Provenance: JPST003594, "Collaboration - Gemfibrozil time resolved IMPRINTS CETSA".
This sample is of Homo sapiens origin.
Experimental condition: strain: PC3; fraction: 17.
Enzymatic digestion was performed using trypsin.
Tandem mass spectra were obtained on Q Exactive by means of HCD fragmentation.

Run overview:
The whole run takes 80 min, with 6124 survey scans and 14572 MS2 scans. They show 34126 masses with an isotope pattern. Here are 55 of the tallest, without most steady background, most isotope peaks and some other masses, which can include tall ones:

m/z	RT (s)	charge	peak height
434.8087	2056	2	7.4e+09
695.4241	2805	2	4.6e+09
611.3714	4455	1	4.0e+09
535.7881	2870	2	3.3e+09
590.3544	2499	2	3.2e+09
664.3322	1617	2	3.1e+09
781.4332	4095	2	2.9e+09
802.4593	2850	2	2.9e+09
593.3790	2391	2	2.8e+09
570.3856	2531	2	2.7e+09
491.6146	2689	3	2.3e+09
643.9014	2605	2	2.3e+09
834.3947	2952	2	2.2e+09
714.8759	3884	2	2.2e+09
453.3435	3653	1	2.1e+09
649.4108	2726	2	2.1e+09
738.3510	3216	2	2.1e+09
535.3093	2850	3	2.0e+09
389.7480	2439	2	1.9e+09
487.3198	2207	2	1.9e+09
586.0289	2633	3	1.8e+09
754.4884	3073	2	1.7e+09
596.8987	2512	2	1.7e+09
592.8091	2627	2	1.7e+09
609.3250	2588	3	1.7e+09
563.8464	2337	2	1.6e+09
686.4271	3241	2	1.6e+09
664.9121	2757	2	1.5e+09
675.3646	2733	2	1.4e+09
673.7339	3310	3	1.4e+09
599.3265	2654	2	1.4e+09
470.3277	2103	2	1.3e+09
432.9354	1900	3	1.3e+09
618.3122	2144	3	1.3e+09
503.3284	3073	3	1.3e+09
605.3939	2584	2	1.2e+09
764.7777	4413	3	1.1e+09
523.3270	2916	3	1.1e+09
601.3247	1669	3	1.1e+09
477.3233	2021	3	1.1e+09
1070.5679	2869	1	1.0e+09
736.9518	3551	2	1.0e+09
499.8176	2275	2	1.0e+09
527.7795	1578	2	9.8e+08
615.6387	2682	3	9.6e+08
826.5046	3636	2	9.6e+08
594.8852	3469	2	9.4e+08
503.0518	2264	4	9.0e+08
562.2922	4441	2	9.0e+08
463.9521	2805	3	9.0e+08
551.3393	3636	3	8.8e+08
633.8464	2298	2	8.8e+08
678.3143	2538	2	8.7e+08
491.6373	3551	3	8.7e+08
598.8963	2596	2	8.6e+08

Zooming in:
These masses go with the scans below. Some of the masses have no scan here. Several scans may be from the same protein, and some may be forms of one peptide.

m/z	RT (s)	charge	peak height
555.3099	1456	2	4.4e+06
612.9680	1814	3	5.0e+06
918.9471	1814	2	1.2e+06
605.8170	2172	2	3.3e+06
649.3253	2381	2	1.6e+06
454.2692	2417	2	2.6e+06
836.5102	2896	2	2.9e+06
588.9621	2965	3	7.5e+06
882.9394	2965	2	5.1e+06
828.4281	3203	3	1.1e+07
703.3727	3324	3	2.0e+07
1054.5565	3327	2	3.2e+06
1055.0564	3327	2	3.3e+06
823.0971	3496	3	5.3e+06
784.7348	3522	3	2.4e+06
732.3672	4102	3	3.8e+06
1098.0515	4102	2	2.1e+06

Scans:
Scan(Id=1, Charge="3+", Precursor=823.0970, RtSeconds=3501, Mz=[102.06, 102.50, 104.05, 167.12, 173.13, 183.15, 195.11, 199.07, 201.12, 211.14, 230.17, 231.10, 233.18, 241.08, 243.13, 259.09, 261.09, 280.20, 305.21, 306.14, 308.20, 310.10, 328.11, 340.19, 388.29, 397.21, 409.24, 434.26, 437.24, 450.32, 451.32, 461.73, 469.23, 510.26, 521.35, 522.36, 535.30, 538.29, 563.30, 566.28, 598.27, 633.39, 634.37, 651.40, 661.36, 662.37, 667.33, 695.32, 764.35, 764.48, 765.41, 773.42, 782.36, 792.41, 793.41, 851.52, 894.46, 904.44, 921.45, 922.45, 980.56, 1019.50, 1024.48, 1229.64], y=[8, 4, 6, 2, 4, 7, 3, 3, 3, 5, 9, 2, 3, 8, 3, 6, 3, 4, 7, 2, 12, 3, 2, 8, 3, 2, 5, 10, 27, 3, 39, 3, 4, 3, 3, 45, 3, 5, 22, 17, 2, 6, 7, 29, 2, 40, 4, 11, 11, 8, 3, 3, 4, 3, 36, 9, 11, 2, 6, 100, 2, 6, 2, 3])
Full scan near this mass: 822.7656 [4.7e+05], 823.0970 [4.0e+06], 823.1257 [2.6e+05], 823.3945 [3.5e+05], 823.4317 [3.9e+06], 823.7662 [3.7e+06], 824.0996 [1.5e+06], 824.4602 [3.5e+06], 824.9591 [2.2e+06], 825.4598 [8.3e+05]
Fragment annotation: y1 +K(tmtpro) at 451.32, y2 +A at 522.36, y3 +E at 651.40, y4 +L at 764.48, y5 +S at 851.52, y6 +E at 980.56, y11++ at 773.42, b1 +(tmtpro)-E at 434.26, b2 +E at 563.30, b3 +V at 662.37, b4 +M at 793.41, b5 +E at 922.45, b6 +P at 1019.50, b8 +PL at 1229.64, y3-H2O at 633.39, y13-H2O++ at 894.46, b5-H2O at 904.44, a2 at 535.30, a3 at 634.37, a4 at 765.41, int. PP-CO at 167.12, int. SL-CO at 173.13, int. PL-CO at 183.15, int. PP at 195.11, int. SL at 201.12, int. PL at 211.14, int. EE-CO at 231.10, int. EE-H2O at 241.08, int. LE at 243.13, int. EE at 259.09, int. ME at 261.09, int. PPL at 308.20, int. PLE at 340.19, int. EPPL at 437.24, int. PLEE at 469.23, int. PPLEE at 566.28, int. PLEEE at 598.27, int. PPLEEE at 695.32, E immonium at 102.06, M immonium at 104.05, whole tag at 305.21
Suggested sequence: (tmtpro)-EEVMEPPLEEESLEAK(tmtpro)
Estimated probability: 99%
Could also be: nothing close
Source protein: Nestin (NES, P48681)

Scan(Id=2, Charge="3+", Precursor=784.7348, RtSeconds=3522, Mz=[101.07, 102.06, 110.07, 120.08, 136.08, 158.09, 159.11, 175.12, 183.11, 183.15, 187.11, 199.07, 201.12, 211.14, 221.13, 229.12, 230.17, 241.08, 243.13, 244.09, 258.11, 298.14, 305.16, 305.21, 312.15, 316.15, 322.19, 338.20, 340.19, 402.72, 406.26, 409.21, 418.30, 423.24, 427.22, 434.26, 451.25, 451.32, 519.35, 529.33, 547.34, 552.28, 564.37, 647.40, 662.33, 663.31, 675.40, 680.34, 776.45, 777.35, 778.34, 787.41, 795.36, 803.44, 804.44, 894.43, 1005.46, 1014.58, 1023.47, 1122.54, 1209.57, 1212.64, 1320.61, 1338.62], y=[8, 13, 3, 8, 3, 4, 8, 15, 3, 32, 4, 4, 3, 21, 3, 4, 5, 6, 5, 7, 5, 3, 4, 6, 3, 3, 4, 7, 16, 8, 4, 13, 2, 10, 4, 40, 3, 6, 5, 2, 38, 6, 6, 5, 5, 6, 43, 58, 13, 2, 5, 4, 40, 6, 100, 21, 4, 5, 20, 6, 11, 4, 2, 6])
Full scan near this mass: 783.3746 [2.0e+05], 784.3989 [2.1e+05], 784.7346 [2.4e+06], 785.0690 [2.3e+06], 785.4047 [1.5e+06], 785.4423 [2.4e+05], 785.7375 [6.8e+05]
Fragment annotation: y1 +R at 175.12, y2 +F at 322.19, y3 +T at 423.24, y4 +E at 552.28, y5 +Q at 680.34, y6 +N(deam) at 795.36, y7 +V at 894.43, y8 +E at 1023.47, y9 +V at 1122.54, y10 +S at 1209.57, y11 +E at 1338.62, b1 +(tmtpro)-E at 434.26, b2 +I at 547.34, b3 +Q at 675.40, b4 +E at 804.44, b6 +PL at 1014.58, y1-NH3 at 158.09, y2-NH3 at 305.16, y5-H2O at 662.33, y5-NH3 at 663.31, y6-H2O at 777.35, y6-NH3 at 778.34, y8-H2O at 1005.46, y11-H2O at 1320.61, b2-H2O at 529.33, b4-NH3 at 787.41, b8-H2O at 1212.64, a1 at 406.26, a2 at 519.35, a3 at 647.40, a4 at 776.45, int. SV-CO at 159.11, int. PL-CO at 183.15, int. SV at 187.11, int. VE-CO at 201.12, int. PL at 211.14, int. VE at 229.12, int. LE at 243.13, int. N(deam)Q at 244.09, int. QE at 258.11, int. ESV-H2O at 298.14, int. ESV at 316.15, int. EPL at 340.19, int. PLES at 427.22, Q immonium at 101.07, E immonium at 102.06, F immonium at 120.08, whole tag at 305.21
Suggested sequence: (tmtpro)-EIQEPLESVEVN(deam)QETFR
Estimated probability: 99%
Could also be: nothing close
Source protein: Nestin (NES, P48681)

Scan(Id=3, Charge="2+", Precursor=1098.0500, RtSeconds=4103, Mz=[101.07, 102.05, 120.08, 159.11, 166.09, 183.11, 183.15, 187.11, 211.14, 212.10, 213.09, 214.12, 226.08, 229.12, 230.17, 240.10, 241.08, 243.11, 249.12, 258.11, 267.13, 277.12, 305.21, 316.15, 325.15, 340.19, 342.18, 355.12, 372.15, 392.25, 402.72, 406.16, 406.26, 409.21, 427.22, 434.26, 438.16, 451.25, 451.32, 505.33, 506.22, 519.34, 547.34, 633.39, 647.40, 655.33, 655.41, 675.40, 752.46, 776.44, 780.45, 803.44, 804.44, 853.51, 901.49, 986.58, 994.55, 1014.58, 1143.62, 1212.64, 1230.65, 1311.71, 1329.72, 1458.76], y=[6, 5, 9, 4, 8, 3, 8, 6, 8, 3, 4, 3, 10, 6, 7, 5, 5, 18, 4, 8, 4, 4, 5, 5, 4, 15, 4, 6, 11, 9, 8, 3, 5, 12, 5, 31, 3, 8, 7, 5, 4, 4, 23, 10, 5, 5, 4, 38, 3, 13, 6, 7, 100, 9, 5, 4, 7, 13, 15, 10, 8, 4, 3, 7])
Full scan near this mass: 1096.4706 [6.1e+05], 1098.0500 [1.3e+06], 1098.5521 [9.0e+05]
Against scan 2, this peptide measures about 157.10 Da lighter. Shared peaks include scan 2's b1, b2, b3, b4 and b6.
Fragment annotation: y1 +F at 166.09, y2 +T at 267.13, b1 +(tmtpro)-E at 434.26, b2 +I at 547.34, b3 +Q at 675.40, b4 +E at 804.44, b5 +P at 901.49, b6 +L at 1014.58, b7 +E at 1143.62, b8 +S at 1230.65, b9 +V at 1329.72, b10 +E at 1458.76, y2-H2O at 249.12, y4-H2O at 506.22, b8-H2O at 1212.64, b9-H2O at 1311.71, a1 at 406.26, a2 at 519.34, a3 at 647.40, a4 at 776.44, a6 at 986.58, int. SV-CO at 159.11, int. PL-CO at 183.15, int. SV at 187.11, int. PL at 211.14, int. VN at 214.12, int. VE at 229.12, int. QE-H2O at 240.10, int. NQ at 243.11, int. QE at 258.11, int. ESV at 316.15, int. EPL at 340.19, int. VNQ at 342.18, int. NQE at 372.15, int. PLES at 427.22, int. PLESVE at 655.33, Q immonium at 101.07, E immonium at 102.05, F immonium at 120.08, whole tag at 305.21
Suggested sequence: (tmtpro)-EIQEPLESVEVNQETF
Estimated probability: 99%
Could also be: nothing close
Source protein: Nestin (NES, P48681)

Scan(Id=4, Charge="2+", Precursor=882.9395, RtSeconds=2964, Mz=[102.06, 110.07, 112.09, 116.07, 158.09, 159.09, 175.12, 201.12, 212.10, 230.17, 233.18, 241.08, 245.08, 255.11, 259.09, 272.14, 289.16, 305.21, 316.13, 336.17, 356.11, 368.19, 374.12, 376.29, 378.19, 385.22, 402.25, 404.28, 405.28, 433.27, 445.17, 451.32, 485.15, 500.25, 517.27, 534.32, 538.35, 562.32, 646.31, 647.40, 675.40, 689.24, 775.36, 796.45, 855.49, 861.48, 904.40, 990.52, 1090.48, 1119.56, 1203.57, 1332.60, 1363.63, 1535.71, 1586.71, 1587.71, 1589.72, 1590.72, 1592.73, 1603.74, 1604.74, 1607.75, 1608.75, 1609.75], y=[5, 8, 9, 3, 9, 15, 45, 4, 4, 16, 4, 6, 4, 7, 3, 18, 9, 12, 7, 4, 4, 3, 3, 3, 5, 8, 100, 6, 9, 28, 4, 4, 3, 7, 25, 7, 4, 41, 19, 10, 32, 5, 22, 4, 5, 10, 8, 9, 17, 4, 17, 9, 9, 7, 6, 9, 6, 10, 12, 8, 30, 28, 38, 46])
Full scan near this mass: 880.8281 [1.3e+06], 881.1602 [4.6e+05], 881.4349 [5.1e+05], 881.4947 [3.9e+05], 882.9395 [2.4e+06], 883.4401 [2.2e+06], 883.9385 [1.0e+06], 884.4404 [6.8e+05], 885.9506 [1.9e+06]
Fragment annotation: y1 +R at 175.12, y2 +N at 289.16, y3 +L at 402.25, y4 +D at 517.27, y5 +E at 646.31, y6 +E at 775.36, y7 +E at 904.40, y8 +W at 1090.48, y9 +I at 1203.57, y10 +E at 1332.60, b1 +(tmtpro)-Q at 433.27, b2 +E at 562.32, b3 +I at 675.40, b4 +W at 861.48, b5 +E at 990.52, b6 +E at 1119.56, b8 +ED at 1363.63, y1-NH3 at 158.09, y2-NH3 at 272.14, y3-NH3 at 385.22, y4-NH3 at 500.25, a1 at 405.28, a2 at 534.32, a3 at 647.40, int. EE-H2O at 241.08, int. ED at 245.08, int. EE at 259.09, int. WE at 316.13, int. EED-H2O at 356.11, int. EED at 374.12, int. WEE at 445.17, E immonium at 102.06, R-NH3 immonium at 112.09, W immonium at 159.09, whole tag at 305.21
Suggested sequence: (tmtpro)-QEIWEEEDLNR
Estimated probability: 99%
Could also be: nothing close
Source protein: Nestin (NES, P48681)

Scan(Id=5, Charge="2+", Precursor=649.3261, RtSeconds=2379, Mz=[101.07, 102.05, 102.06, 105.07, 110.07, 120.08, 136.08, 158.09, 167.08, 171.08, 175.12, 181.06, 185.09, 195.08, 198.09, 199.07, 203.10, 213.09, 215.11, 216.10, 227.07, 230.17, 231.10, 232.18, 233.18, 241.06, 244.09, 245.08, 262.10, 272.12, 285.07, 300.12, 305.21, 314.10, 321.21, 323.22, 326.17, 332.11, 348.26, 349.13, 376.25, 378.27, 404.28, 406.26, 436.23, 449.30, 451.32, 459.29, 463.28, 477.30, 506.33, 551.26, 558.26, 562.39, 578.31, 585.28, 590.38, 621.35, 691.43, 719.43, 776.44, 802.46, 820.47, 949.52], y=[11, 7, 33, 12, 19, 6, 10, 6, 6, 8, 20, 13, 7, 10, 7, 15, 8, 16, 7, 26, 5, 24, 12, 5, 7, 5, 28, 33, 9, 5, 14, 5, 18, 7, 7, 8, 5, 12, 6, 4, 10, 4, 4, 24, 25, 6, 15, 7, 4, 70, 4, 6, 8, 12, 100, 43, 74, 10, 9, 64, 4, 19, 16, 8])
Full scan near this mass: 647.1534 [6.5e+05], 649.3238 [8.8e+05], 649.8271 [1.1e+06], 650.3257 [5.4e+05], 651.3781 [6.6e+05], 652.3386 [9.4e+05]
Fragment annotation: y2 +QD at 262.10, y3 +S at 349.13, b1 +(tmtpro)-T at 406.26, b2 +A at 477.30, b3 +L at 590.38, b4 +E at 719.43, b5 +T at 820.47, b6 +E at 949.52, y2-H2O at 244.09, y2-NH3 at 245.08, y3-NH3 at 332.11, b2-H2O at 459.29, b5-H2O at 802.46, a1 at 378.27, a2 at 449.30, a3 at 562.39, a4 at 691.43, Q immonium at 101.07, E immonium at 102.06, whole tag at 305.21
Suggested sequence: (tmtpro)-TALETESQD
Estimated probability: 99%
Could also be: nothing close
Source protein: Nestin (NES, P48681)

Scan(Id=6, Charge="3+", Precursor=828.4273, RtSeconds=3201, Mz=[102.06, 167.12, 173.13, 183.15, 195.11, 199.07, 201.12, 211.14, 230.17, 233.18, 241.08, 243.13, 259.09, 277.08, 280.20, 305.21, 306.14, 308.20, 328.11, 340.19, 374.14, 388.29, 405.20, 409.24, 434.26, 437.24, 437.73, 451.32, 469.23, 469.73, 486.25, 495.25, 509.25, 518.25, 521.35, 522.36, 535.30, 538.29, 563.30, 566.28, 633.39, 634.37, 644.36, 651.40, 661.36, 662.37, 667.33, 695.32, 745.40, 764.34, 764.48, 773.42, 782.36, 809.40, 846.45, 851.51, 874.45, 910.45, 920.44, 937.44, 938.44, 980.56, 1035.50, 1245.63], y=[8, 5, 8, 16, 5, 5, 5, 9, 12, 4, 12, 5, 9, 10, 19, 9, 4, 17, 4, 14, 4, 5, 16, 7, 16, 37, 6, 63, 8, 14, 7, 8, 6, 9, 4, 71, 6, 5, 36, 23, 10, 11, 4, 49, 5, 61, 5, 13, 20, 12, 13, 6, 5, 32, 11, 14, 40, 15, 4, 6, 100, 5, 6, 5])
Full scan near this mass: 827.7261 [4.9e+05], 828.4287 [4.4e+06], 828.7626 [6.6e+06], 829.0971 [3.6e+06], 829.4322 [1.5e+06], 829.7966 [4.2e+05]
Compared with scan 1, this peptide measures about 15.99 Da heavier. The peaks in common include scan 1's b3, y1, y2, y3, y4, y5, y6 and y11++. Shifted by that mass: scan 1's b4 to 809.40, b5 to 938.44, b6 to 1035.50, b8 to 1245.63.
Fragment annotation: y1 +K(tmtpro) at 451.32, y2 +A at 522.36, y3 +E at 651.40, y4 +L at 764.48, y5 +S at 851.51, y6 +E at 980.56, y11++ at 773.42, b1 +(tmtpro)-E at 434.26, b2 +E at 563.30, b3 +V at 662.37, b4 +M(ox) at 809.40, b5 +E at 938.44, b6 +P at 1035.50, b8 +PL at 1245.63, y3-H2O at 633.39, b3-H2O at 644.36, b4-CH4SO at 745.40, b5-CH4SO at 874.45, b5-H2O at 920.44, a2 at 535.30, a3 at 634.37, a5 at 910.45, int. PP-CO at 167.12, int. SL-CO at 173.13, int. PL-CO at 183.15, int. PP at 195.11, int. SL at 201.12, int. PL at 211.14, int. EE-H2O at 241.08, int. LE at 243.13, int. EE at 259.09, int. M(ox)E at 277.08, int. PPL at 308.20, int. PLE at 340.19, int. M(ox)EP at 374.14, int. EPPL at 437.24, int. PLEE at 469.23, int. PPLEE at 566.28, int. PPLEEE at 695.32, E immonium at 102.06, whole tag at 305.21
Suggested sequence: (tmtpro)-EEVM(ox)EPPLEEESLEAK(tmtpro)
Estimated probability: 99%
Could also be: nothing close
Source protein: Nestin (NES, P48681)

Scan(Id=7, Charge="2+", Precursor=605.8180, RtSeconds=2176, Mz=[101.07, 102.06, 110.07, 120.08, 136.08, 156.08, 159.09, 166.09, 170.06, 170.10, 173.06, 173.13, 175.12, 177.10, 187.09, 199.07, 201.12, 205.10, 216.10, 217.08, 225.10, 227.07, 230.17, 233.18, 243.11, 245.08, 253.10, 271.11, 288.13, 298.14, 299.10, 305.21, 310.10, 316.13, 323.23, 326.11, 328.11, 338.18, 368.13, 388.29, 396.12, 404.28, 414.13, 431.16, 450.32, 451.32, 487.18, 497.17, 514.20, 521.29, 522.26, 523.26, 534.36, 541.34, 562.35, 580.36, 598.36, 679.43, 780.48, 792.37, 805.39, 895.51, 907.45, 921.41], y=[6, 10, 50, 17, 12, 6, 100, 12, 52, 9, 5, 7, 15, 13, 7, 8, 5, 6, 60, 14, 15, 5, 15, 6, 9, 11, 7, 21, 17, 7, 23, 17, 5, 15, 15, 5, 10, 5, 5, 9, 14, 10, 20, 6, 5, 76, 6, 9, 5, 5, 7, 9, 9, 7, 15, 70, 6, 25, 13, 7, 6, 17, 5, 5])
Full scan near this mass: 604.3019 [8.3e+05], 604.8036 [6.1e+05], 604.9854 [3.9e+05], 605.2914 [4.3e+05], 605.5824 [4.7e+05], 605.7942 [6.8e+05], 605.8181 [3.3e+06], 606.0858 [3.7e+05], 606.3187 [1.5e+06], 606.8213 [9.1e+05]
Fragment annotation: y1 +K(tmtpro) at 451.32, y2 +E at 580.36, y3 +V at 679.43, y4 +T at 780.48, y5 +D at 895.51, b2 +WE at 316.13, b3 +D at 431.16, y2-H2O at 562.35, b4-H2O at 514.20, a2 at 288.13, E immonium at 102.06, W immonium at 159.09, whole tag at 305.21
Suggested sequence: WEDTVEK(tmtpro)
Estimated probability: 99%
Could also be: nothing close
Source protein: Nestin (NES, P48681)

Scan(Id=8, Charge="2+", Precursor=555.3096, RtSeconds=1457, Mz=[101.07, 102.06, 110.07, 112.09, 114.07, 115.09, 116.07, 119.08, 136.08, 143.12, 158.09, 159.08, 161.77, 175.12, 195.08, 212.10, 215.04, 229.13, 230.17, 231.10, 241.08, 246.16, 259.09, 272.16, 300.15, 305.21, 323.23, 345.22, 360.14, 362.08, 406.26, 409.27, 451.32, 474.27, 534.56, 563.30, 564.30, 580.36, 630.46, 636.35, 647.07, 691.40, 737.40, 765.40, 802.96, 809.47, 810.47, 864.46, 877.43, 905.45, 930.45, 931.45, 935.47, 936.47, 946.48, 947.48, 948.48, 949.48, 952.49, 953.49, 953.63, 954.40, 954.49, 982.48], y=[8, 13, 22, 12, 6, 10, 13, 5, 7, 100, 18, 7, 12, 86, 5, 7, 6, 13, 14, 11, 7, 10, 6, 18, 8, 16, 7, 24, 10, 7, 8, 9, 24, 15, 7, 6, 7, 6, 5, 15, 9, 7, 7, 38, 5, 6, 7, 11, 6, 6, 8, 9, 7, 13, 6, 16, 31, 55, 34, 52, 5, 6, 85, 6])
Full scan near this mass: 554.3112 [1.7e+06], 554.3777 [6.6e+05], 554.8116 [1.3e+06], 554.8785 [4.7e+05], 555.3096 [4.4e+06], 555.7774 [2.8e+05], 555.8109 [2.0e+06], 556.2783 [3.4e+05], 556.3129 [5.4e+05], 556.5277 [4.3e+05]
Fragment annotation: y1 +R at 175.12, y2 +A at 246.16, y3 +V at 345.22, y4 +E at 474.27, b1 +(tmtpro)-T at 406.26, b3 +TE at 636.35, b4 +E at 765.40, b5 +V at 864.46, y1-NH3 at 158.09, y2-NH3 at 229.13, a4 at 737.40, int. EVA at 300.15, int. TEE at 360.14, E immonium at 102.06, R-NH3 immonium at 112.09, whole tag at 305.21
Suggested sequence: (tmtpro)-TTEEVAR
Estimated probability: 90%
Could also be: nothing close
Source protein: Nestin (NES, P48681)

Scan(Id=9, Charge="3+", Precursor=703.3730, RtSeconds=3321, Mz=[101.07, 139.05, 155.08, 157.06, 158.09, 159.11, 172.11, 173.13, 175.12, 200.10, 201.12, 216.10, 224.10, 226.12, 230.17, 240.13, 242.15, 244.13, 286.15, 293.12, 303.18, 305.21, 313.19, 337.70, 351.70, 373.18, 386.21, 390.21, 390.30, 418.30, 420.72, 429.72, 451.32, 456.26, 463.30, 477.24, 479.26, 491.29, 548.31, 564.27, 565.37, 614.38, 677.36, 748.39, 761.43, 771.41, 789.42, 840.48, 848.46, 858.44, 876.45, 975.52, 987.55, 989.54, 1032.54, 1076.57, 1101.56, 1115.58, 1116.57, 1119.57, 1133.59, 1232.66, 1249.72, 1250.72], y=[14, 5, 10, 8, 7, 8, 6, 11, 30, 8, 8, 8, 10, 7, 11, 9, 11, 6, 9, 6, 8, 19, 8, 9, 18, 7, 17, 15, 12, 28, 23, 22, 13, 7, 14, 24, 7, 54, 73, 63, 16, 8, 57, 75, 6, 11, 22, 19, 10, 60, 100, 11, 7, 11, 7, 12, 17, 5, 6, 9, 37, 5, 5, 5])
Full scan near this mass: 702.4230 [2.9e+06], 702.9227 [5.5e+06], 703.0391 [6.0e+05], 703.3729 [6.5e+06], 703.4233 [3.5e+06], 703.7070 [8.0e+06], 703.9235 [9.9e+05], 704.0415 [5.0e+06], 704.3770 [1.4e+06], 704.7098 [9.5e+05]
Fragment annotation: y1 +R at 175.12, y2 +Q at 303.18, y3 +S at 390.21, y4 +S at 477.24, y5 +S at 564.27, y6 +L at 677.36, y7 +A at 748.39, y9 +LQ at 989.54, y10 +S at 1076.57, y11 +G at 1133.59, b1 +(tmtpro)-W at 491.29, b2 +G at 548.31, b5 +PGS at 789.42, b6 +S at 876.45, b7 +V at 975.52, b8 +G at 1032.54, b9 +S at 1119.57, b10 +L at 1232.66, y1-NH3 at 158.09, y2-NH3 at 286.15, y3-NH3 at 373.18, y8-H2O++ at 429.72, y11-H2O at 1115.58, y11-NH3 at 1116.57, b5-H2O at 771.41, b6-H2O at 858.44, b9-H2O at 1101.56, a1 at 463.30, a5 at 761.43, a6 at 848.46, int. GP at 155.08, int. QA-CO at 172.11, int. SL-CO at 173.13, int. QA at 200.10, int. SL at 201.12, int. SQ at 216.10, int. SVG-H2O at 226.12, int. LQ at 242.15, int. SVG at 244.13, int. LQA at 313.19, Q immonium at 101.07, whole tag at 305.21
Suggested sequence: (tmtpro)-WGPGSSVGSLQALSSSQR
Estimated probability: 99%
Could also be: nothing close
Source protein: Nestin (NES, P48681)

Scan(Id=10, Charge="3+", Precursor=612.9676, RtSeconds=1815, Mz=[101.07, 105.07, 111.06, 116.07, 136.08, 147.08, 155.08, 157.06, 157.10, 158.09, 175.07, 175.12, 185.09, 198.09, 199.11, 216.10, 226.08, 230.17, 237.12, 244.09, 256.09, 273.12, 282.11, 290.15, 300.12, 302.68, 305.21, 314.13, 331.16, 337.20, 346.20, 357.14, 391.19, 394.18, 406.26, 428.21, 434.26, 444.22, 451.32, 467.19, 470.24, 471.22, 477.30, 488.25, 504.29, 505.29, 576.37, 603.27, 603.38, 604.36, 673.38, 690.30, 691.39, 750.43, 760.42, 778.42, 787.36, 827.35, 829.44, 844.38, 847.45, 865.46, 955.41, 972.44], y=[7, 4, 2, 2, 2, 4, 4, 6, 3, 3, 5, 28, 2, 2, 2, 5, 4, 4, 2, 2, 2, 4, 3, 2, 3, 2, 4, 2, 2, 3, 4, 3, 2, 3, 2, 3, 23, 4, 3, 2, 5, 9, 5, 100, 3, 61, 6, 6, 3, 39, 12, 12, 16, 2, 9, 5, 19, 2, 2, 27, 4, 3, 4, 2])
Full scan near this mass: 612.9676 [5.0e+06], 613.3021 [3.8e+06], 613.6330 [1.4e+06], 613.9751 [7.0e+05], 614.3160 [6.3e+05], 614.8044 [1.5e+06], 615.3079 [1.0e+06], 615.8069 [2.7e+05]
Fragment annotation: y1 +R at 175.12, y2 +D at 290.15, y3 +T at 391.19, y4 +P at 488.25, y5 +D at 603.27, y6 +S at 690.30, y7 +P at 787.36, y7++ at 394.18, y8 +G at 844.38, y9 +Q at 972.44, b1 +(tmtpro)-E at 434.26, b2 +A at 505.29, b3 +V at 604.36, b4 +S at 691.39, b5 +S at 778.42, b6 +S at 865.46, y1-NH3 at 158.09, y2-NH3 at 273.12, y4-H2O at 470.24, y4-NH3 at 471.22, y8-NH3 at 827.35, y9-NH3 at 955.41, b4-H2O at 673.38, b5-H2O at 760.42, b6-H2O at 847.45, a1 at 406.26, a2 at 477.30, a3 at 576.37, a5 at 750.43, int. SS-CO at 147.08, int. GP at 155.08, int. SS-H2O at 157.06, int. PS-CO at 157.10, int. SS at 175.07, int. PS at 185.09, int. SQ-H2O at 198.09, int. PT at 199.11, int. SQ at 216.10, int. PSD-H2O at 282.11, int. PSD at 300.12, int. DPT at 314.13, int. GPSD at 357.14, Q immonium at 101.07, whole tag at 305.21
Suggested sequence: (tmtpro)-EAVSSSQGPSDPTDR
Estimated probability: 99%
Could also be: nothing close
Source protein: Protein PMS2CL (PMS2CL, Q68D20)

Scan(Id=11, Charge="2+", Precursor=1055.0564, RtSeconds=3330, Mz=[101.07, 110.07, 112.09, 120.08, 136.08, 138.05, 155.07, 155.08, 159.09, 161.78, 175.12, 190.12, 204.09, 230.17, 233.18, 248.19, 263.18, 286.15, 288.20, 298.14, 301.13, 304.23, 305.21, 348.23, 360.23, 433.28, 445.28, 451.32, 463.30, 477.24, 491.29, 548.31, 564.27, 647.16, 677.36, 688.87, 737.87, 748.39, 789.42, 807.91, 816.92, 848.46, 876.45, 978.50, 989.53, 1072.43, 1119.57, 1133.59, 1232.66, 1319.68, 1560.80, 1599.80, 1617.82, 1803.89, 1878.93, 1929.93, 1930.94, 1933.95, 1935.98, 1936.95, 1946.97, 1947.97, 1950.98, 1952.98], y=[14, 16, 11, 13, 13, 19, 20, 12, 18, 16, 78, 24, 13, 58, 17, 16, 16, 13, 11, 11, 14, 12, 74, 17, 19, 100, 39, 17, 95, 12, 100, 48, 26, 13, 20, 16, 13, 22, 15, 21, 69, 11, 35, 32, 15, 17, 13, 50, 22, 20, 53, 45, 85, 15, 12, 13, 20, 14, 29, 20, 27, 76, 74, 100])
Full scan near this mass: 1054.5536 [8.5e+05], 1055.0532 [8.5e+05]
Fragment annotation: y1 +R at 175.12, y4 +SSQ at 477.24, y5 +S at 564.27, y6 +L at 677.36, y7 +A at 748.39, y9 +LQ at 989.53, y11 +GS at 1133.59, y13 +SV at 1319.68, y16 +PGS at 1560.80, y17 +G at 1617.82, b1 +(tmtpro)-W at 491.29, b2 +G at 548.31, b5 +PGS at 789.42, b6 +S at 876.45, b9 +VGS at 1119.57, b10 +L at 1232.66, y2-NH3 at 286.15, y17-H2O at 1599.80, a1 at 463.30, a6 at 848.46, Q immonium at 101.07, R-NH3 immonium at 112.09, W immonium at 159.09, whole tag at 305.21
Suggested sequence: (tmtpro)-WGPGSSVGSLQALSSSQR at M+1
Estimated probability: 99%
Could also be: nothing close
Source protein: Nestin (NES, P48681)

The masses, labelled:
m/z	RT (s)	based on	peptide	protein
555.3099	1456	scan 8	(tmtpro)-TTEEVAR	NES
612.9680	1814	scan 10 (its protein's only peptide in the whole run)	(tmtpro)-EAVSSSQGPSDPTDR	PMS2CL (rests on one peptide)
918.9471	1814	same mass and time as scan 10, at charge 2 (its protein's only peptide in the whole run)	(tmtpro)-EAVSSSQGPSDPTDR	PMS2CL (rests on one peptide)
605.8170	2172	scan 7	WEDTVEK(tmtpro)	NES
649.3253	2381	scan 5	(tmtpro)-TALETESQD	NES
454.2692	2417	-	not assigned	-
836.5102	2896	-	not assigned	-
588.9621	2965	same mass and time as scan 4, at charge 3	(tmtpro)-QEIWEEEDLNR	NES
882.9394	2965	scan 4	(tmtpro)-QEIWEEEDLNR	NES
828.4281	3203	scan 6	(tmtpro)-EEVM(ox)EPPLEEESLEAK(tmtpro)	NES
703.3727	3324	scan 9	(tmtpro)-WGPGSSVGSLQALSSSQR	NES
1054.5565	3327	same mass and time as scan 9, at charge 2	(tmtpro)-WGPGSSVGSLQALSSSQR	NES
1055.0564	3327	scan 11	(tmtpro)-WGPGSSVGSLQALSSSQR at M+1	NES
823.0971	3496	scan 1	(tmtpro)-EEVMEPPLEEESLEAK(tmtpro)	NES
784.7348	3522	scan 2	(tmtpro)-EIQEPLESVEVN(deam)QETFR	NES
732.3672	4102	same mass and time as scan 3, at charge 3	(tmtpro)-EIQEPLESVEVNQETF	NES
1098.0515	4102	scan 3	(tmtpro)-EIQEPLESVEVNQETF	NES

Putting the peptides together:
- Scans 1, 2, 3, 4, 5, 6, 7, 8, 9 and 11: 8 peptides of Nestin (NES, P48681). These scans cover residues 105-111, 521-531, 866-882, 951-957, 1117-1132, 1437-1454 and 1483-1491 of its 1621 residues.